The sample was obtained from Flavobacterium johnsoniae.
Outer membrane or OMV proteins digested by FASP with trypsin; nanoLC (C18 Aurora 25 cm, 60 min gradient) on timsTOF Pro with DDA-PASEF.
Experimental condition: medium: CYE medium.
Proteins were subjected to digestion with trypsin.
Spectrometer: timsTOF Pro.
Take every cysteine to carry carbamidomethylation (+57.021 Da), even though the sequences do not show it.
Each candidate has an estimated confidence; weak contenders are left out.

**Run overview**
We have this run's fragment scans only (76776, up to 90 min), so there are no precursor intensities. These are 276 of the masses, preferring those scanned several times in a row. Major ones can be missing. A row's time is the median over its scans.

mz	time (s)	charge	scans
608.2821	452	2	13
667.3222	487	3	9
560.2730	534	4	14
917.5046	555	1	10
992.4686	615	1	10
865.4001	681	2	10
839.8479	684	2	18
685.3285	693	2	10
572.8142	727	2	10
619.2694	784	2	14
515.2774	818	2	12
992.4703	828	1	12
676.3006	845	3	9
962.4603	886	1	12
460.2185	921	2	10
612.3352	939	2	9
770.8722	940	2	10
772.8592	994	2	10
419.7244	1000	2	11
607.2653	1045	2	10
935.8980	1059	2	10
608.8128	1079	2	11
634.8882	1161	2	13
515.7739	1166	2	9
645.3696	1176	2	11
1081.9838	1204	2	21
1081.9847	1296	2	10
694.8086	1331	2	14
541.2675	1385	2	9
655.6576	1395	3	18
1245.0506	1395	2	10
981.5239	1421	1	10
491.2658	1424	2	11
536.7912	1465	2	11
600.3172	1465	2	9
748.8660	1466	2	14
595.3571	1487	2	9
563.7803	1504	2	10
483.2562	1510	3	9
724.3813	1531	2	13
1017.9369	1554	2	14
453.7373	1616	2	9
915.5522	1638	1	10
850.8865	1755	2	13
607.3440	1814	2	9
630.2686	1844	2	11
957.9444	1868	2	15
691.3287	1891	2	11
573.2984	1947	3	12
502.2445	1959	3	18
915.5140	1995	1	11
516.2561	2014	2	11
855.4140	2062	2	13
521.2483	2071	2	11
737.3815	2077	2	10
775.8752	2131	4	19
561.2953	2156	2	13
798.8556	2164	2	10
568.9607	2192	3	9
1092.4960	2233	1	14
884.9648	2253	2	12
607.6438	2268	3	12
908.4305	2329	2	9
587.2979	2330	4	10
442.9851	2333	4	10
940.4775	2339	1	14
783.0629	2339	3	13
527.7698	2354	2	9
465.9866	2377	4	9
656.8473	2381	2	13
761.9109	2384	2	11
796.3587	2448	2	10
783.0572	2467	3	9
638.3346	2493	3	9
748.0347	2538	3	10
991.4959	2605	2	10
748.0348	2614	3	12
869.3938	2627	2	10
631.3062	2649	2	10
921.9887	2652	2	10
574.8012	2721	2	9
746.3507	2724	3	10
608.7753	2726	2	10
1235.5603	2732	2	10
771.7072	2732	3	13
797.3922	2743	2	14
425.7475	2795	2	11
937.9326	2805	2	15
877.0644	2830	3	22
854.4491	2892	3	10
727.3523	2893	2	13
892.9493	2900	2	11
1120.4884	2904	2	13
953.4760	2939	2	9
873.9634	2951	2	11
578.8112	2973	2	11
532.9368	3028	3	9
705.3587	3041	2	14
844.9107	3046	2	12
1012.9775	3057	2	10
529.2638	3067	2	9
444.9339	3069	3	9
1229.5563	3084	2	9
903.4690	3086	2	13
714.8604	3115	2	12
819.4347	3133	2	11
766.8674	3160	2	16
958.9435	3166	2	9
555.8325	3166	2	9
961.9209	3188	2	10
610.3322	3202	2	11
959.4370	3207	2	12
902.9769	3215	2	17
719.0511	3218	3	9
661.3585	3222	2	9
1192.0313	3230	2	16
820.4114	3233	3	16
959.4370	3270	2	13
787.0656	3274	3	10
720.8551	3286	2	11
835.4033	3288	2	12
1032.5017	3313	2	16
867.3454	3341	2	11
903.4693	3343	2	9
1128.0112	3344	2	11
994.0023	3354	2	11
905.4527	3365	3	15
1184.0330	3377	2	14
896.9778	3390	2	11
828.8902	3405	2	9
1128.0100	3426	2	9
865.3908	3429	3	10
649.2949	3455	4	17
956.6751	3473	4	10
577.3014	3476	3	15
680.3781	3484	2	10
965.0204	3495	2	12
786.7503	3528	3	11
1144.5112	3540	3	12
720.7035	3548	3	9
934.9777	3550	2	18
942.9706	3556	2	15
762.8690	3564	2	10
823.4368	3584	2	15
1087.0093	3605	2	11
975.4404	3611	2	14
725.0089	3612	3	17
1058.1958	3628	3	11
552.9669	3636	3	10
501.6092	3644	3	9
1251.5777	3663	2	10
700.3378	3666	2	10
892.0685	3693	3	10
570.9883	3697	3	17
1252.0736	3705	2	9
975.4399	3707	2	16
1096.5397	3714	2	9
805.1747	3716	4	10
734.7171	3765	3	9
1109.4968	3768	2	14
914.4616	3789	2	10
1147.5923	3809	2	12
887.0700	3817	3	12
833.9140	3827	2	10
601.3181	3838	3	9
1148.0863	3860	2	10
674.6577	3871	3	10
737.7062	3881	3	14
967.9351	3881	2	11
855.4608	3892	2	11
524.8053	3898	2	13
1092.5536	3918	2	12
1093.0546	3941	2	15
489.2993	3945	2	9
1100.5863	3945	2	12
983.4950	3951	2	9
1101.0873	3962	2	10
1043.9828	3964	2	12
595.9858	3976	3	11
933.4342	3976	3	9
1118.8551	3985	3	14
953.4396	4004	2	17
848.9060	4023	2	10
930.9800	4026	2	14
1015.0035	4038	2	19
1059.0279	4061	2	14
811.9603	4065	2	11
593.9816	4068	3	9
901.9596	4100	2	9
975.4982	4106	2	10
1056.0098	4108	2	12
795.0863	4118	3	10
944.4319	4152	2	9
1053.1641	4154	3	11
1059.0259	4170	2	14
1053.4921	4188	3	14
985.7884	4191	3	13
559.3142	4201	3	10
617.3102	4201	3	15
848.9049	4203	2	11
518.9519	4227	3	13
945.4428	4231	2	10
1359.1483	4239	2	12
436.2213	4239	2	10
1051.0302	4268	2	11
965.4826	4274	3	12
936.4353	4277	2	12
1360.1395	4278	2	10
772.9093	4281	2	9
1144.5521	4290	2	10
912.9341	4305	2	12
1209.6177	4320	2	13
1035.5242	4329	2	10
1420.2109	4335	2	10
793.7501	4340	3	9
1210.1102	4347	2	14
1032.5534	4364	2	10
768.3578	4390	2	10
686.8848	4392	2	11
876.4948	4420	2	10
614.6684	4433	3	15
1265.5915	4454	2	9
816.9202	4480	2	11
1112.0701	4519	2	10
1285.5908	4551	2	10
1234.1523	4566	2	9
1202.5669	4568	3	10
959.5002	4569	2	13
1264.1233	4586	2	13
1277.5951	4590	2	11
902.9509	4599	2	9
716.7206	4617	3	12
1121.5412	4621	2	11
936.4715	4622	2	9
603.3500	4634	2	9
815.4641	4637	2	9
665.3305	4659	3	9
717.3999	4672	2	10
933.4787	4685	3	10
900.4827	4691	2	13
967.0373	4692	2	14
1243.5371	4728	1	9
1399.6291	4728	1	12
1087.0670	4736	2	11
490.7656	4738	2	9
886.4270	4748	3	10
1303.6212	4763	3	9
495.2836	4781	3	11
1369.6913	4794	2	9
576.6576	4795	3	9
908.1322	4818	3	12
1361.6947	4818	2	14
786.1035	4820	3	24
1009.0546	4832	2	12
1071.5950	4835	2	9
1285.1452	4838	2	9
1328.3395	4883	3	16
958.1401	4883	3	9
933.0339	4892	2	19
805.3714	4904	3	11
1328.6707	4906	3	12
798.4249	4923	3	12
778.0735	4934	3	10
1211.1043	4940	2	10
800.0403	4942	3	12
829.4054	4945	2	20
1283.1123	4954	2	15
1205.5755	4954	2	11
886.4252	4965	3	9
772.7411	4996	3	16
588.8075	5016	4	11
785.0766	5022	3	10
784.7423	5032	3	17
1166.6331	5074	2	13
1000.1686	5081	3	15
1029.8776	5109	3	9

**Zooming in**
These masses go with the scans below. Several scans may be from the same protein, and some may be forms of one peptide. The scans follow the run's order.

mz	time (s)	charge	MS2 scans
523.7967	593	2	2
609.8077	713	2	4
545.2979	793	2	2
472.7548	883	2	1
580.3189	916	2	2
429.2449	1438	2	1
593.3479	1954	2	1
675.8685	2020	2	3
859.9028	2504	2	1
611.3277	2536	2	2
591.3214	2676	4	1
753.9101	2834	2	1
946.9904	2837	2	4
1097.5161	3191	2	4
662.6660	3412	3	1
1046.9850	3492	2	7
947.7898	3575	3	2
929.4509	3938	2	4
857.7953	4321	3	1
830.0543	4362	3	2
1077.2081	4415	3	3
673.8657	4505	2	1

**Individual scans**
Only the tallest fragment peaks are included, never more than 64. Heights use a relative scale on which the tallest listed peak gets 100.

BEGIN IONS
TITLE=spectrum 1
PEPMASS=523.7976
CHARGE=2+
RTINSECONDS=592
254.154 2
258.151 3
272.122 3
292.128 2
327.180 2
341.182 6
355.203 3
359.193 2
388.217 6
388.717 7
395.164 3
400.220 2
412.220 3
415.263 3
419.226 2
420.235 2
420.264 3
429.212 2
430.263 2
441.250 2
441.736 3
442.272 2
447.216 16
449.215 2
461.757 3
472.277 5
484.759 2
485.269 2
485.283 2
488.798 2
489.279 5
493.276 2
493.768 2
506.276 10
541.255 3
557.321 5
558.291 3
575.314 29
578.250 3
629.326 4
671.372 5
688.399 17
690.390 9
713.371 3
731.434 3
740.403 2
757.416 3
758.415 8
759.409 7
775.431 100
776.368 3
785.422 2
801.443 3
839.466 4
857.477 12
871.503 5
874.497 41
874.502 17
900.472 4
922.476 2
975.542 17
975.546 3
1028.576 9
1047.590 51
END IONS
Sequences that fit:
- ATVSLKENGK [0.99]
Source protein: TonB-dependent receptor, plug (Fjoh_0252, A5FND7)
Annotation: y4 = 447.216, y5 = 575.314, y6 = 688.399, y7 = 775.431, y7++ = 388.217, y8 = 874.497, y9 = 975.546, b4 = 359.193, b5 = 472.277, b9 = 900.472, y4-H2O = 429.212, y5-NH3 = 558.291, y6-NH3 = 671.372, y7-H2O = 757.416, y8-NH3 = 857.477, b4-H2O = 341.182, b9-H2O++ = 441.736, internal LKEN = 485.269

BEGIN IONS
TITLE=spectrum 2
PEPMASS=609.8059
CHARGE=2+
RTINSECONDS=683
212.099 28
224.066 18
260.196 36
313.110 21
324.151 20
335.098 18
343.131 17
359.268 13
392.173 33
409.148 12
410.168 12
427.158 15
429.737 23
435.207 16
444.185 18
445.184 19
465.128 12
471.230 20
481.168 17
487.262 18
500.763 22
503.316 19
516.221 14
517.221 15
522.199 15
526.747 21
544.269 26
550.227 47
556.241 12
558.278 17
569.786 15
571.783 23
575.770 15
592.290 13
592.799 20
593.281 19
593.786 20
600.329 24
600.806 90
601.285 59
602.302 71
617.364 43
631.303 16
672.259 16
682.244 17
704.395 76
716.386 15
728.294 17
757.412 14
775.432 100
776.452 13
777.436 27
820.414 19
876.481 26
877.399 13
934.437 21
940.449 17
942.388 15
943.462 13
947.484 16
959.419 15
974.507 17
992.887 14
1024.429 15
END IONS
Sequences that fit:
- GGNNTASNSGVLK [0.99]
Source protein: T9SS C-terminal target domain-containing protein (Fjoh_3194, A5FF07)
Annotation: y2 = 260.196, y3 = 359.268, y5 = 503.316, y6 = 617.364, y7 = 704.395, y8 = 775.432, y9 = 876.481, b5 = 444.185, b11 = 959.419, y9-H2O++ = 429.737, y11-NH3++ = 544.269, b5-NH3 = 427.158, b11-NH3 = 942.388, parent-H2O++ = 600.806

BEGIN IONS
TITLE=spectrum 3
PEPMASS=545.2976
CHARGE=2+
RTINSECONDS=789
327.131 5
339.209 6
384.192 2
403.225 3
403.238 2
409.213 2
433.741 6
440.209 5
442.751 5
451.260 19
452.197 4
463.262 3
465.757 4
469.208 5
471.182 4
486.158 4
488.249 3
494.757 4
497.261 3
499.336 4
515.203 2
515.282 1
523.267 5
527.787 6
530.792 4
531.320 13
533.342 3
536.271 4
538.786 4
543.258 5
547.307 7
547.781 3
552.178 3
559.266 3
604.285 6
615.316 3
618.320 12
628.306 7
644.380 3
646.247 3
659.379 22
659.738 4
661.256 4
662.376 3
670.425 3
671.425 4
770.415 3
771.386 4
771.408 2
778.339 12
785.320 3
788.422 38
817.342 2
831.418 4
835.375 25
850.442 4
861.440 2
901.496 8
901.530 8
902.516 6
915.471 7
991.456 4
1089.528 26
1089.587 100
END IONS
Sequences that fit:
- STIEQKIDR [0.99]
Source protein: TonB-dependent receptor, plug (Fjoh_0252, A5FND7)
Annotation: y3 = 403.225, y4 = 531.320, y5 = 659.379, y6 = 788.422, y7 = 901.496, y7++ = 451.260, b5 = 559.266, b8 = 915.471, y6-H2O = 770.415, y6-NH3 = 771.386, parent = 1089.587

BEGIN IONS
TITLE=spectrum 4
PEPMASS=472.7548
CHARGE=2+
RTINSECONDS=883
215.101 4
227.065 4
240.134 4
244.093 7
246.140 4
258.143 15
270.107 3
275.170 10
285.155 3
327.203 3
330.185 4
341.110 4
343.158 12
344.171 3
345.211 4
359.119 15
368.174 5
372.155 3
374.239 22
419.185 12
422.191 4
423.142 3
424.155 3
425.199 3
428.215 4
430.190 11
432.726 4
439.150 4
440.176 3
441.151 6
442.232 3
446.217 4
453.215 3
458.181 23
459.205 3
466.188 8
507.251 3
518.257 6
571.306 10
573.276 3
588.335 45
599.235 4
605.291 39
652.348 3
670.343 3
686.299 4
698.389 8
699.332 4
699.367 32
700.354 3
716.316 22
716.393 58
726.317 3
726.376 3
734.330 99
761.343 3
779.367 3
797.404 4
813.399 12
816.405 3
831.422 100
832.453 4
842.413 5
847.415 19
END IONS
Sequences that fit:
- LDQDVVQK [0.98]
Source protein: TonB-dependent receptor, plug (Fjoh_0252, A5FND7)
Annotation: y2 = 275.170, y3 = 374.239, y5 = 588.335, y6 = 716.393, y7 = 831.422, b6 = 670.343, y2-NH3 = 258.143, y5-NH3 = 571.306, y6-H2O = 698.389, y6-NH3 = 699.367, internal DV = 215.101, internal DQ = 244.093, internal VVQ = 327.203, internal QDV = 343.158, internal DQD = 359.119, internal QDVV = 442.232
Probably mixed in: VIESVEDR (2+, m/z 473.75): y3 = 419.185, y4 = 518.257, y5 = 605.291, y6 = 734.330, y7 = 847.415

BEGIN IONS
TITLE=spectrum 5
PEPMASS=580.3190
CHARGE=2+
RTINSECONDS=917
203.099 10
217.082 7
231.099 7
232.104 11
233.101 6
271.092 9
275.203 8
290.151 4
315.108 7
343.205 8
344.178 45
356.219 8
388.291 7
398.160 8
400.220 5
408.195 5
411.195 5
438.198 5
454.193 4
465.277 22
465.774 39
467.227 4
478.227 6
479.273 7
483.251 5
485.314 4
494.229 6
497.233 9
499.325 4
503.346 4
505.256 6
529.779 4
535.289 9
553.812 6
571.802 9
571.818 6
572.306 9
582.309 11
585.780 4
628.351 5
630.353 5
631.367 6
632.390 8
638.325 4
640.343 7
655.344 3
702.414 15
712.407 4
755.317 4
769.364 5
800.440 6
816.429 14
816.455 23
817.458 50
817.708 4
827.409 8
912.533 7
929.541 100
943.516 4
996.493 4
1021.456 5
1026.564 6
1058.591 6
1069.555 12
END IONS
Sequences that fit:
- TEINAENLKK [0.99]
Source protein: T9SS C-terminal target domain-containing protein (Fjoh_3194, A5FF07)
Annotation: y2 = 275.203, y3 = 388.291, y5 = 631.367, y6 = 702.414, y7 = 816.455, y8 = 929.541, y8++ = 465.277, y9 = 1058.591, b2 = 231.099, b3 = 344.178, y4-NH3 = 485.314, y7-NH3++ = 400.220, y8-NH3 = 912.533, b7-NH3 = 755.317, b9-NH3 = 996.493, a2 = 203.099, parent-NH3++ = 571.802, parent-NH3++ isotope = 572.306

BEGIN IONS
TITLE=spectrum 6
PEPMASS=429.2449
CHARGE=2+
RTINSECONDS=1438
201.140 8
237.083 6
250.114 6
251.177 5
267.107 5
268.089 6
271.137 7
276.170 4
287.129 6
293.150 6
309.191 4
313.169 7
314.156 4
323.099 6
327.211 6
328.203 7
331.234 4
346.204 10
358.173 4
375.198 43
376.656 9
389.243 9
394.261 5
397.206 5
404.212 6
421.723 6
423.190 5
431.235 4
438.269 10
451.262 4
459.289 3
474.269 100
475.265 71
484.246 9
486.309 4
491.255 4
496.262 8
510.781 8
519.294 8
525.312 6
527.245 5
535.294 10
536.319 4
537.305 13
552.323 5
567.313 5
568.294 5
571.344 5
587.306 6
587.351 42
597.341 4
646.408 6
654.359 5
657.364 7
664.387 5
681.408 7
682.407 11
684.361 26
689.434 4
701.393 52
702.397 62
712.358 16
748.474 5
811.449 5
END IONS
Sequences that fit:
- GVNIVAER [0.98]
Source protein: TonB-dependent receptor, plug (Fjoh_0252, A5FND7)
Annotation: y3 = 375.198, y4 = 474.269, y5 = 587.351, y6 = 701.393, b3 = 271.137, y3-NH3 = 358.173, y6-NH3 = 684.361, b6-H2O = 536.319, b6-NH3 = 537.305

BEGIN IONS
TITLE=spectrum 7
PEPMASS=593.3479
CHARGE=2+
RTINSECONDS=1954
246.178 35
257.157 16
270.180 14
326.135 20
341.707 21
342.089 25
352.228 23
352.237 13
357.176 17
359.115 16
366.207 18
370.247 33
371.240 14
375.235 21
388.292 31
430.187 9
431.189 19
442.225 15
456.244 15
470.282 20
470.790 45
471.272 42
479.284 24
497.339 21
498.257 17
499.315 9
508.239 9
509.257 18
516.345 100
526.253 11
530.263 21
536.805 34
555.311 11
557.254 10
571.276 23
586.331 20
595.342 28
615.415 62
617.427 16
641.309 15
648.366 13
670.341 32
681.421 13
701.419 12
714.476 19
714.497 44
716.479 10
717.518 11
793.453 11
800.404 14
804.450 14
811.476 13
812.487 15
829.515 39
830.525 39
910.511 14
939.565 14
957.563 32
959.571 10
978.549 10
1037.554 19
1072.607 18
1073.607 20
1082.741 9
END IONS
Compared with scan 4, the neutral mass is about 241.19 Da heavier. The peaks in common include scan 4's b6. Moved by the same mass: scan 4's y2 to 516.345 (y4 here), y3 to 615.415 (y5 here), y5 to 829.515 (y7 here), y6 to 957.563 (y8 here), y7 to 1072.607 (y9 here).
Sequences that fit:
- LDQDVVQKLK [0.99]
Source protein: TonB-dependent receptor, plug (Fjoh_0252, A5FND7)
Annotation: y3 = 388.292, y4 = 516.345, y5 = 615.415, y6 = 714.497, y7 = 829.515, y8 = 957.563, y8++ = 479.284, y9 = 1072.607, y9++ = 536.805, b3 = 357.176, b5 = 571.276, b6 = 670.341, y4-NH3 = 499.315, y7-NH3 = 812.487, y8-H2O = 939.565, y8-H2O++ = 470.282, internal QKL = 370.247, y7 isotope = 830.525, y9 isotope = 1073.607

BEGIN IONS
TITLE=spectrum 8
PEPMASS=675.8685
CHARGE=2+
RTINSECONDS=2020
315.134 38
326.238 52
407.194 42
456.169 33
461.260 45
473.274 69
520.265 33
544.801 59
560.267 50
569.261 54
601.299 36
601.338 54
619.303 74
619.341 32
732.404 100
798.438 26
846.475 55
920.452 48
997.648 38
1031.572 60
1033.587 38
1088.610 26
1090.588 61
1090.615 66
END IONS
Sequences that fit:
- YVGSVILNDN(+0.98)KK [0.55]
- YVGSVILN(+0.98)DNKK [0.30]
Source protein: TonB-dependent receptor, plug (Fjoh_0252, A5FND7)
Annotation (best match): y5 = 619.303, y9 = 1031.572, y10 = 1088.610, y10++ = 544.801, b4 = 407.194, b6 = 619.341, b8 = 846.475, y5-H2O = 601.299, b6-H2O = 601.338

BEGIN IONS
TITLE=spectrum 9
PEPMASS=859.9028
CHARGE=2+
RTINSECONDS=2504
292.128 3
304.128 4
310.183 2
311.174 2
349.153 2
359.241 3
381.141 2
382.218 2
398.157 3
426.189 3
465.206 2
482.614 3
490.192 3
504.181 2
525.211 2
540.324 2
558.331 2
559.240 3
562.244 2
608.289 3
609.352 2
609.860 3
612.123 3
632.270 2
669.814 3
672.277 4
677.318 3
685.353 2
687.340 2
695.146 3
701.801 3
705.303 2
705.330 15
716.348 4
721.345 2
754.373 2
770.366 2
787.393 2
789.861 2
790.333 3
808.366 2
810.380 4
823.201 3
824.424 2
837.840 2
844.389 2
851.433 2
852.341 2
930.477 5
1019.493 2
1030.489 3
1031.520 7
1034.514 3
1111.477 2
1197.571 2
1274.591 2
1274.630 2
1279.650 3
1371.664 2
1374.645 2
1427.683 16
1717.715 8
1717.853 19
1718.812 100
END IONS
Sequences that fit: not identified

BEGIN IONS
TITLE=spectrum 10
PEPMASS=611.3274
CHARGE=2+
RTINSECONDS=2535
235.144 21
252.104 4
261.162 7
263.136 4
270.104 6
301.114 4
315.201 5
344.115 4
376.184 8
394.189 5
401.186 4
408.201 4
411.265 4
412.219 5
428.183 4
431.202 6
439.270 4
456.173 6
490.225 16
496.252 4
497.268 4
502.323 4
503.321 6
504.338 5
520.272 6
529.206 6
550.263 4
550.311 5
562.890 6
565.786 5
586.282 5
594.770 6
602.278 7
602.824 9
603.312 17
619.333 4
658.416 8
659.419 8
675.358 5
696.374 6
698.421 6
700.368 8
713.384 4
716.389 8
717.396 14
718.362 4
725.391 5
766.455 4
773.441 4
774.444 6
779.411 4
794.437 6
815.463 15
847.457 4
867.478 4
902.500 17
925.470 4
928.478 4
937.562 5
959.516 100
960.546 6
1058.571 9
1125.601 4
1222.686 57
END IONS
Sequences that fit:
- YVGSVILNDNK [0.99]
Source protein: TonB-dependent receptor, plug (Fjoh_0252, A5FND7)
Annotation: y3 = 376.184, y4 = 490.225, y5 = 603.312, y6 = 716.389, y7 = 815.463, y8 = 902.500, y9 = 959.516, y10 = 1058.571, b2 = 263.136, b6 = 619.333, y5-NH3 = 586.282, a2 = 235.144, parent-NH3++ = 602.824

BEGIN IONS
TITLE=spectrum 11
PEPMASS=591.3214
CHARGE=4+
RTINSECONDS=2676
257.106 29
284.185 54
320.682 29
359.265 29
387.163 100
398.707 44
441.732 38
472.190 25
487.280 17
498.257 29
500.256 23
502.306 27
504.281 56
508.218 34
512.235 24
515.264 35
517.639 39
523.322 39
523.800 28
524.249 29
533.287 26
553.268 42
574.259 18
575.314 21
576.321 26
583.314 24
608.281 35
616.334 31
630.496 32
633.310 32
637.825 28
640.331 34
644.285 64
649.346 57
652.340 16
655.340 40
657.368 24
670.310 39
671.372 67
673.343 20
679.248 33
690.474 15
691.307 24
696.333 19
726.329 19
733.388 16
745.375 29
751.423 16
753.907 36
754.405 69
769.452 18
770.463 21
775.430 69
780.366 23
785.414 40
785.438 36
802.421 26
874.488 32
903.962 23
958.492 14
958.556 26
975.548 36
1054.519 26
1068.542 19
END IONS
Compared with scan 1, the neutral mass is about 1315.68 Da heavier. Shared peaks include that scan's y5, y7 and y9.
Sequences that fit:
- IVEKSNNAPISYATVSLKENGK [0.90]
Source protein: TonB-dependent receptor, plug (Fjoh_0252, A5FND7)
Annotation: y5 = 575.314, y7 = 775.430, y9 = 975.548, y10++ = 523.800, y14++ = 753.907, b6 = 671.372, b7 = 785.414, y12-NH3++ = 640.331

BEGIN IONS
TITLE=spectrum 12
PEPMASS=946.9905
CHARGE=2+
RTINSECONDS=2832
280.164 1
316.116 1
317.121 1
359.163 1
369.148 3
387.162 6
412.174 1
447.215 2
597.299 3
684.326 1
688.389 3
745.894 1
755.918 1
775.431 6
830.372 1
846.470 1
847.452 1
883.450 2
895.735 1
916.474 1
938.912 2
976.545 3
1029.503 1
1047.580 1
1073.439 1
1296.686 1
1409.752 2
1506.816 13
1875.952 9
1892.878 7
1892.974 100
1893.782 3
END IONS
Against scan 1, the neutral mass is about 846.39 Da heavier. Shared peaks include scan 1's y4, y6 and y7.
Sequences that fit:
- SNNAPISYATVSLKENGK [0.90]
Source protein: TonB-dependent receptor, plug (Fjoh_0252, A5FND7)
Annotation: y4 = 447.215, y6 = 688.389, y7 = 775.431, y12 = 1296.686, y13 = 1409.752, y14 = 1506.816, b4 = 387.162, b6 = 597.299, b7 = 684.326, b4-H2O = 369.148, b8-NH3 = 830.372, parent = 1892.974

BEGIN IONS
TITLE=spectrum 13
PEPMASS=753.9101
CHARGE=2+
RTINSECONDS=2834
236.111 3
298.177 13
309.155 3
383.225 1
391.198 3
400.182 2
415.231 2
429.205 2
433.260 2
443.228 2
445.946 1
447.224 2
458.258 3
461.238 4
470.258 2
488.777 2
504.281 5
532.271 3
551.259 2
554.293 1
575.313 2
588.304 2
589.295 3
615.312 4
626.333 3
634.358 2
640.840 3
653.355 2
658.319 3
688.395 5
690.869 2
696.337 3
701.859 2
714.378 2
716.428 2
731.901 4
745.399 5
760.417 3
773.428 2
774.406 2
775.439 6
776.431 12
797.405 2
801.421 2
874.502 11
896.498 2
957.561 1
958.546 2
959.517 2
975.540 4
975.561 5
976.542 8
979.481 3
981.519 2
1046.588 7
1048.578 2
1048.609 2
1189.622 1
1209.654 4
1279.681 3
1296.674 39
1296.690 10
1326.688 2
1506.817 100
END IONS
Compared with scan 12, the neutral mass is about 386.16 Da lighter. Shared peaks include that scan's y4, y6, y7 and y12.
Sequences that fit:
- PISYATVSLKENGK [0.99]
Source protein: TonB-dependent receptor, plug (Fjoh_0252, A5FND7)
Annotation: y4 = 447.224, y5 = 575.313, y6 = 688.395, y7 = 775.439, y8 = 874.502, y9 = 975.540, y10 = 1046.588, y11 = 1209.654, y12 = 1296.674, b3 = 298.177, b4 = 461.238, b5 = 532.271, y4-H2O = 429.205, b4-H2O = 443.228, b6-H2O = 615.312, b7-H2O = 714.378, b8-H2O = 801.421, a5 = 504.281, parent-NH3++ = 745.399, parent = 1506.817, internal SLKE = 458.258

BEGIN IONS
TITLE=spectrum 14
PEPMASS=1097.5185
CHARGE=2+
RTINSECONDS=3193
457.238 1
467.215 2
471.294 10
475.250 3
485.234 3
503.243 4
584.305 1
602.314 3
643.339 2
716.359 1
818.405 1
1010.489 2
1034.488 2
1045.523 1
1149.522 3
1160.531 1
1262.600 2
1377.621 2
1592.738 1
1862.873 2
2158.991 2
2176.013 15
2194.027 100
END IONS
Sequences that fit:
- SSGTGIVNTDIDYNNGDPNIK [0.99]
Source protein: TonB-dependent receptor, plug (Fjoh_0252, A5FND7)
Annotation: y4 = 471.294, y6 = 643.339, y9 = 1034.488, y10 = 1149.522, y11 = 1262.600, y12 = 1377.621, y14 = 1592.738, y19++ = 1010.489, b6 = 503.243, b7 = 602.314, b8 = 716.359, b11 = 1045.523, b12 = 1160.531, b6-H2O = 485.234, b7-H2O = 584.305, a6 = 475.250, parent = 2194.027

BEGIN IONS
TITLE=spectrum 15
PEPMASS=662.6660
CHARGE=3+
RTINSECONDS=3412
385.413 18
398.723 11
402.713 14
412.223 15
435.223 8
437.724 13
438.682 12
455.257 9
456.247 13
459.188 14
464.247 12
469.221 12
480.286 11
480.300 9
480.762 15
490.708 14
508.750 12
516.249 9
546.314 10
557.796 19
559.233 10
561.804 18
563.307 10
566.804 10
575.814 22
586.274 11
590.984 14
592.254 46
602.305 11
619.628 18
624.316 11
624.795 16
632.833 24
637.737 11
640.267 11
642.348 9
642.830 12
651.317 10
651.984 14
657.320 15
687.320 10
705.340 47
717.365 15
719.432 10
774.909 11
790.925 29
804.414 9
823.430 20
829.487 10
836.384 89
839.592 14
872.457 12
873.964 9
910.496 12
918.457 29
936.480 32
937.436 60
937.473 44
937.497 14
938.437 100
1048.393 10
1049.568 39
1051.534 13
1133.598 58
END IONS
Sequences that fit:
- KSTFVSATNITMLNDSEK [0.90]
Source protein: T9SS C-terminal target domain-containing protein (Fjoh_3194, A5FF07)
Annotation: y5 = 592.254, y6 = 705.340, y7 = 836.384, y8 = 937.436, y8++ = 469.221, b4 = 464.247, b9 = 936.480, b10 = 1049.568, b11++ = 575.814, y6-H2O = 687.320, y11-NH3++ = 624.795, b8-H2O = 804.414, b8-H2O++ = 402.713, b9-H2O = 918.457, b11-NH3 = 1133.598, b11-H2O++ = 566.804, internal STFV = 435.223

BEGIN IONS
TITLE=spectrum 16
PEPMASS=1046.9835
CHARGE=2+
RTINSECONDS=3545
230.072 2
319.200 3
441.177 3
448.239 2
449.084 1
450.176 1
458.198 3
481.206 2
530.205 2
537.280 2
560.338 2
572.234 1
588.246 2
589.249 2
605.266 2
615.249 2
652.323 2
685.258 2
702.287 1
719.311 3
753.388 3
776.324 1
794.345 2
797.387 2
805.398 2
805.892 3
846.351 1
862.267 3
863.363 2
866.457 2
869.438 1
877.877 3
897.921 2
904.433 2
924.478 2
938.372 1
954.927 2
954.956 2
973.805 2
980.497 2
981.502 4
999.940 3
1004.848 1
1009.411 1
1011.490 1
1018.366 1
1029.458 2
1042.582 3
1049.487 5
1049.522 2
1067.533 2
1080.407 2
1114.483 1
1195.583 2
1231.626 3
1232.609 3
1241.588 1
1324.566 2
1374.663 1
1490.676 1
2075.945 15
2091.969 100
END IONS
Sequences that fit:
- NANTGFNGSYSGGITFGETAK [0.99]
Source protein: TonB-dependent receptor, plug (Fjoh_0252, A5FND7)
Annotation: y3 = 319.200, y4 = 448.239, y6 = 652.323, y7 = 753.388, y8 = 866.457, y10 = 980.497, y11 = 1067.533, y14 = 1374.663, b5 = 458.198, b6 = 605.266, b7 = 719.311, b8 = 776.324, b9 = 863.363, y11-H2O = 1049.522, b5-NH3 = 441.177, b6-NH3 = 588.246, b7-NH3 = 702.287, b9-NH3 = 846.351, b10-NH3 = 1009.411

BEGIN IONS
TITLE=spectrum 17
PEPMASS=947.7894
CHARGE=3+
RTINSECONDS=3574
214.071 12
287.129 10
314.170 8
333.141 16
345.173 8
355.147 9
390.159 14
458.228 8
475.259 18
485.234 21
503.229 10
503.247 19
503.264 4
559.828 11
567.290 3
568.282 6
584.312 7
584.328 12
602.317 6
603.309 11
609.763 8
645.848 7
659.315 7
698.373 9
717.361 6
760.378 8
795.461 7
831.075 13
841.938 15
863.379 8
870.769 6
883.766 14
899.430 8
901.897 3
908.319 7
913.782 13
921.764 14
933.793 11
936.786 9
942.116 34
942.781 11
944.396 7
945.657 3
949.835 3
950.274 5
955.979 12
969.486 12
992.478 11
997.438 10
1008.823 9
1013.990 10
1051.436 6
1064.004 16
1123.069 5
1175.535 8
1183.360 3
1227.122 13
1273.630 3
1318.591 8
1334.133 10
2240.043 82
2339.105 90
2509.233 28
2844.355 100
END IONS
Sequences that fit:
- SSGTGIVNTDIDYNNGDPNIKN(+0.98)IYQK [0.05]
- SSGTGIVNTDIDYNN(+0.98)GDPNIKNIYQK [0.05]
- SSGTGIVNTDIDYNNGDPNIKNIYQ(+0.98)K [0.05]
- SSGTGIVNTDIDYNNGDPN(+0.98)IKNIYQK [0.05]
Source protein: TonB-dependent receptor, plug (Fjoh_0252, A5FND7), if the peptide is right
Annotation (best match): y11++ = 645.848, y19 = 2240.043, y20 = 2339.105, y22 = 2509.233, y24++ = 1334.133, b4 = 333.141, b5 = 390.159, b6 = 503.247, b7 = 602.317, y11-NH3 = 1273.630, b6-H2O = 485.234, b7-H2O = 584.312, parent-NH3+++ = 942.116

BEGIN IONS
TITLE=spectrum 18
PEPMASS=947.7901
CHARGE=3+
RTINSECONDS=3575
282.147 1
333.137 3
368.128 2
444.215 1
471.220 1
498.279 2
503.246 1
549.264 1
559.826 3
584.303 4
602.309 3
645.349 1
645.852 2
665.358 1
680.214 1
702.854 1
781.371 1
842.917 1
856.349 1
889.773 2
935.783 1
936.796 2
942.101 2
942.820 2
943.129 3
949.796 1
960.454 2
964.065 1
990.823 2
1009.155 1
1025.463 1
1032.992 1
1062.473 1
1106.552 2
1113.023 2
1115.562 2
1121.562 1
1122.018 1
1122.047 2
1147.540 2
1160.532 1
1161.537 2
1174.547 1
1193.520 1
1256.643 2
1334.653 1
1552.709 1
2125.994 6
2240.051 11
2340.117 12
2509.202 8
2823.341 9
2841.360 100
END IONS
Relative to scan 14, this peptide measures about 647.33 Da heavier. The peaks in common include scan 14's b6, b7 and b12. Shifted by that mass: that scan's y14 to 2240.051 (y19 here).
Sequences that fit:
- SSGTGIVNTDIDYNN(+0.98)GDPNIKNIYQK [0.80]
Source protein: TonB-dependent receptor, plug (Fjoh_0252, A5FND7), if the peptide is right
Annotation: y5 = 665.358, y11++ = 645.349, y12++ = 702.854, y18 = 2125.994, y19 = 2240.051, y22 = 2509.202, b4 = 333.137, b6 = 503.246, b7 = 602.309, b12 = 1160.532, y20-NH3++ = 1161.537, b7-H2O = 584.303, parent-NH3+++ = 942.101, y11++ isotope = 645.852

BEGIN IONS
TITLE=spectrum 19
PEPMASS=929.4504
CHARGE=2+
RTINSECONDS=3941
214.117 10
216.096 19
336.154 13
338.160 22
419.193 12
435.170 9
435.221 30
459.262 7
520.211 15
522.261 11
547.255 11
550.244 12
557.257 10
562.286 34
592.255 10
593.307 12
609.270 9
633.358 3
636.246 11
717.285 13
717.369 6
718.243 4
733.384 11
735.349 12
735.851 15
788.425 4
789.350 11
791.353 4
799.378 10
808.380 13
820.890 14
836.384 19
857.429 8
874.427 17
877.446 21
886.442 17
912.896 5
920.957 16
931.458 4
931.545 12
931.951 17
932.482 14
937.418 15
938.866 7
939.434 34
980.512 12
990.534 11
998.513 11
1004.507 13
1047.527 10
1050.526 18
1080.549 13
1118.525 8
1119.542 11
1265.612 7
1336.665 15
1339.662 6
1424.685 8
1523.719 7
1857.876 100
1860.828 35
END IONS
Relative to scan 15, the neutral mass is about 128.09 Da lighter. The peaks in common include that scan's y5, y7 and y8. Shifted by that mass: that scan's b4 to 336.154 (b3 here), b9 to 808.380 (b8 here).
Sequences that fit:
- STFVSATNITMLNDSEK [0.99]
Source protein: T9SS C-terminal target domain-containing protein (Fjoh_3194, A5FF07)
Annotation: y5 = 592.255, y7 = 836.384, y8 = 937.418, y9 = 1050.526, y11 = 1265.612, y12 = 1336.665, b3 = 336.154, b4 = 435.221, b5 = 522.261, b8 = 808.380, b8-NH3 = 791.353, b10-H2O = 1004.507

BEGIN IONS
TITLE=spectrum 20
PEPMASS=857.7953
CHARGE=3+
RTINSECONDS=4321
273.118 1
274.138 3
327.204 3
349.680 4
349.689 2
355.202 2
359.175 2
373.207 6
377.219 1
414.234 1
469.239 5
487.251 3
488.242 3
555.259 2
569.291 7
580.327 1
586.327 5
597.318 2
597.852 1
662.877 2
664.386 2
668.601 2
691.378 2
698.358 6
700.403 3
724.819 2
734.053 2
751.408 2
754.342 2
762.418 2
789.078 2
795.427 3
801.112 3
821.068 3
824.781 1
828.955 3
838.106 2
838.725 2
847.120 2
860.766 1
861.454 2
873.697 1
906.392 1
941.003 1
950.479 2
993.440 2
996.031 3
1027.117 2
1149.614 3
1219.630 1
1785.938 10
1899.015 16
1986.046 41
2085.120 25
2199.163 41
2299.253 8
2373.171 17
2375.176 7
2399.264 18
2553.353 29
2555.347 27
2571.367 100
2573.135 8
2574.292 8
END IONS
Sequences that fit:
- TATVNVSLEEEATQLKGVNIVAER [0.90]
Source protein: TonB-dependent receptor, plug (Fjoh_0252, A5FND7)
Annotation: y12++ = 664.386, y15++ = 828.955, y16 = 1785.938, y17 = 1899.015, y18 = 1986.046, y19 = 2085.120, y20 = 2199.163, y21++ = 1149.614, y22 = 2399.264, b3 = 274.138, b4 = 373.207, b5 = 487.251, b6 = 586.327, y17-H2O++ = 941.003, b4-H2O = 355.202, b5-H2O = 469.239, b6-NH3 = 569.291, parent = 2571.367, internal VNI = 327.204, internal TVNV = 414.234

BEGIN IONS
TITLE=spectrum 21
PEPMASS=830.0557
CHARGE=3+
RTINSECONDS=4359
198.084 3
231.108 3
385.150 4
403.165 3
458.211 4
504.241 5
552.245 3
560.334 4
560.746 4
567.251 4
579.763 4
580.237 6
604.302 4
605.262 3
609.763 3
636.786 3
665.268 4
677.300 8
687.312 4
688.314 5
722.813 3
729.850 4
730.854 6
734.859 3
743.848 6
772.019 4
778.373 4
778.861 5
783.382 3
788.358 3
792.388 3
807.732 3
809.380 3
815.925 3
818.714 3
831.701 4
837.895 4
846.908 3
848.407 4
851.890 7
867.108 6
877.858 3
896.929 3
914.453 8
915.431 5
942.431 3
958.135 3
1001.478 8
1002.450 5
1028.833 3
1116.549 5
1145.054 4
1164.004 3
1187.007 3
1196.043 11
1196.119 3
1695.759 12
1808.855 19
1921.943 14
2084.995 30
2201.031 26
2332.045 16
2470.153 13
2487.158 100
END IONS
Sequences that fit:
- VGMDYLINDHNTLSFYTNQN(+0.98)K [0.25]
- VGMDYLINDHNTLSFYTN(+0.98)QNK [0.15]
- VGMDYLINDHNTLSFYTNQ(+0.98)NK [0.10]
- VGMDYLINDHNTLSFYTNQNK at M+1 [0.05]
Source protein: TonB-dependent receptor, plug (Fjoh_0252, A5FND7), if the peptide is right
Annotation (best match): y4 = 504.241, y7 = 915.431, y7++ = 458.211, y8 = 1002.450, y18 = 2201.031, y19 = 2332.045, b4 = 403.165, b7 = 792.388, b10++ = 579.763, b11++ = 636.786, b12++ = 687.312, b13++ = 743.848, b16++ = 942.431, b4-H2O = 385.150, b13-H2O++ = 734.859, b14-H2O++ = 778.373, b14-NH3++ = 778.861, b15-H2O++ = 851.890

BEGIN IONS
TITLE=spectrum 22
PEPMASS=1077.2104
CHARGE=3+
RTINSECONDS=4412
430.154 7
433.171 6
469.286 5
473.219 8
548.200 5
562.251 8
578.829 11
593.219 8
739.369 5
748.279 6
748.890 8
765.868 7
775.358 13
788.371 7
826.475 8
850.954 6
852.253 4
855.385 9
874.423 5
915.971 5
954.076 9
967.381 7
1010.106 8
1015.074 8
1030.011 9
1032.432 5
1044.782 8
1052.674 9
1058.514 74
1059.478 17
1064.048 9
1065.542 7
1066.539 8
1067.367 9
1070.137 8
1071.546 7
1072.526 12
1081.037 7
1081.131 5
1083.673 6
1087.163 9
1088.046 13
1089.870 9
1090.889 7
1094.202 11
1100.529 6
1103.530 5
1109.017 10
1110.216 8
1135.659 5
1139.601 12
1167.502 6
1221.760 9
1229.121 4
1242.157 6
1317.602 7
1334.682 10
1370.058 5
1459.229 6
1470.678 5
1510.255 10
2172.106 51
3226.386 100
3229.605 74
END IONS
Sequences that fit:
- VVNVGKDLTTAGASASDIMNNIPSVNVDQDGK [0.90]
Source protein: TonB-dependent receptor, plug (Fjoh_0252, A5FND7)
Annotation: y5 = 562.251, y7 = 775.358, y8 = 874.423, y10 = 1058.514, y14++ = 765.868, y29++ = 1459.229, b19++ = 915.971, b21++ = 1030.011, b22 = 2172.106, b27++ = 1334.682, parent-NH3+++ = 1071.546, parent = 3229.605, internal IMNN = 473.219

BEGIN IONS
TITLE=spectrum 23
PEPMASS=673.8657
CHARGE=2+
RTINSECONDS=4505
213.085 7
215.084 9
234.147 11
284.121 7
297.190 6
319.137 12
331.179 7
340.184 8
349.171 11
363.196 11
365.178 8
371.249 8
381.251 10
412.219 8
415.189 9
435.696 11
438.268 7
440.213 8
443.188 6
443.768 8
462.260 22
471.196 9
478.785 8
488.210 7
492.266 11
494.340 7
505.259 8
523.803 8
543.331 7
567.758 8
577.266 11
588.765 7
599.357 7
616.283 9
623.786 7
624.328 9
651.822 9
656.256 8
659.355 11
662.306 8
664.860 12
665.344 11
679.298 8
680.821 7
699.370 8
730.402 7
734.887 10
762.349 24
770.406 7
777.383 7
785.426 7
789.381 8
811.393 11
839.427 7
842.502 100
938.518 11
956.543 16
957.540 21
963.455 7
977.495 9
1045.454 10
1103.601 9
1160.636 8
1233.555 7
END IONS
Sequences that fit:
- VSGFNPAVLIDSK [0.99]
Source protein: T9SS C-terminal target domain-containing protein (Fjoh_3194, A5FF07)
Annotation: y2 = 234.147, y3 = 349.171, y4 = 462.260, y8 = 842.502, y9 = 956.543, y10 = 1103.601, y11 = 1160.636, y12++ = 624.328, y9-H2O = 938.518, b5-NH3 = 488.210, parent-H2O++ = 664.860, parent-NH3++ = 665.344, internal PAVL = 381.251

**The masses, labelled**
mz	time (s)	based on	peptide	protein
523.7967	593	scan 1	ATVSLKENGK	TonB-dependent receptor, plug (A5FND7)
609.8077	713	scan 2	GGNNTASNSGVLK	T9SS C-terminal target domain-containing protein (A5FF07)
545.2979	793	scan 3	STIEQKIDR	TonB-dependent receptor, plug (A5FND7)
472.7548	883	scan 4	LDQDVVQK	TonB-dependent receptor, plug (A5FND7)
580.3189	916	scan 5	TEINAENLKK	T9SS C-terminal target domain-containing protein (A5FF07)
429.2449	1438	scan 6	GVNIVAER	TonB-dependent receptor, plug (A5FND7)
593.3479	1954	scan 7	LDQDVVQKLK	TonB-dependent receptor, plug (A5FND7)
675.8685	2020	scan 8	YVGSVILNDN(+0.98)KK (site uncertain)	TonB-dependent receptor, plug (A5FND7)
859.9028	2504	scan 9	unknown	-
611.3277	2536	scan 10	YVGSVILNDNK	TonB-dependent receptor, plug (A5FND7)
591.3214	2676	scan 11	IVEKSNNAPISYATVSLKENGK	TonB-dependent receptor, plug (A5FND7)
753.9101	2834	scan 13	PISYATVSLKENGK	TonB-dependent receptor, plug (A5FND7)
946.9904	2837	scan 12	SNNAPISYATVSLKENGK	TonB-dependent receptor, plug (A5FND7)
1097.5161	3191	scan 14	SSGTGIVNTDIDYNNGDPNIK	TonB-dependent receptor, plug (A5FND7)
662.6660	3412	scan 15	KSTFVSATNITMLNDSEK	T9SS C-terminal target domain-containing protein (A5FF07)
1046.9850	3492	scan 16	NANTGFNGSYSGGITFGETAK	TonB-dependent receptor, plug (A5FND7)
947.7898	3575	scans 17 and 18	SSGTGIVNTDIDYNN(+0.98)GDPNIKNIYQK (uncertain)	TonB-dependent receptor, plug (A5FND7), if the peptide is right
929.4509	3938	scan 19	STFVSATNITMLNDSEK	T9SS C-terminal target domain-containing protein (A5FF07)
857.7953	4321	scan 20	TATVNVSLEEEATQLKGVNIVAER	TonB-dependent receptor, plug (A5FND7)
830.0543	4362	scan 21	VGMDYLINDHNTLSFYTNQN(+0.98)K (only a guess)	TonB-dependent receptor, plug (A5FND7), if the peptide is right
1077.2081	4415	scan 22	VVNVGKDLTTAGASASDIMNNIPSVNVDQDGK	TonB-dependent receptor, plug (A5FND7)
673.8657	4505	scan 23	VSGFNPAVLIDSK	T9SS C-terminal target domain-containing protein (A5FF07)

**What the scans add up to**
- Scans 1, 3, 4, 6, 7, 8, 10, 11, 12, 13, 14, 16, 20 and 22: 14 peptides of TonB-dependent receptor, plug (Fjoh_0252, A5FND7). These scans cover residues 29-50, 85-129, 131-162, 225-245, 281-290 and 323-343 of its 805 residues. Scans 17, 18 and 21 may belong here too.
- Scans 2, 5, 15, 19 and 23: 5 peptides of T9SS C-terminal target domain-containing protein (Fjoh_3194, A5FF07). These scans cover residues 164-176, 289-306 and 335-357 of its 429 residues.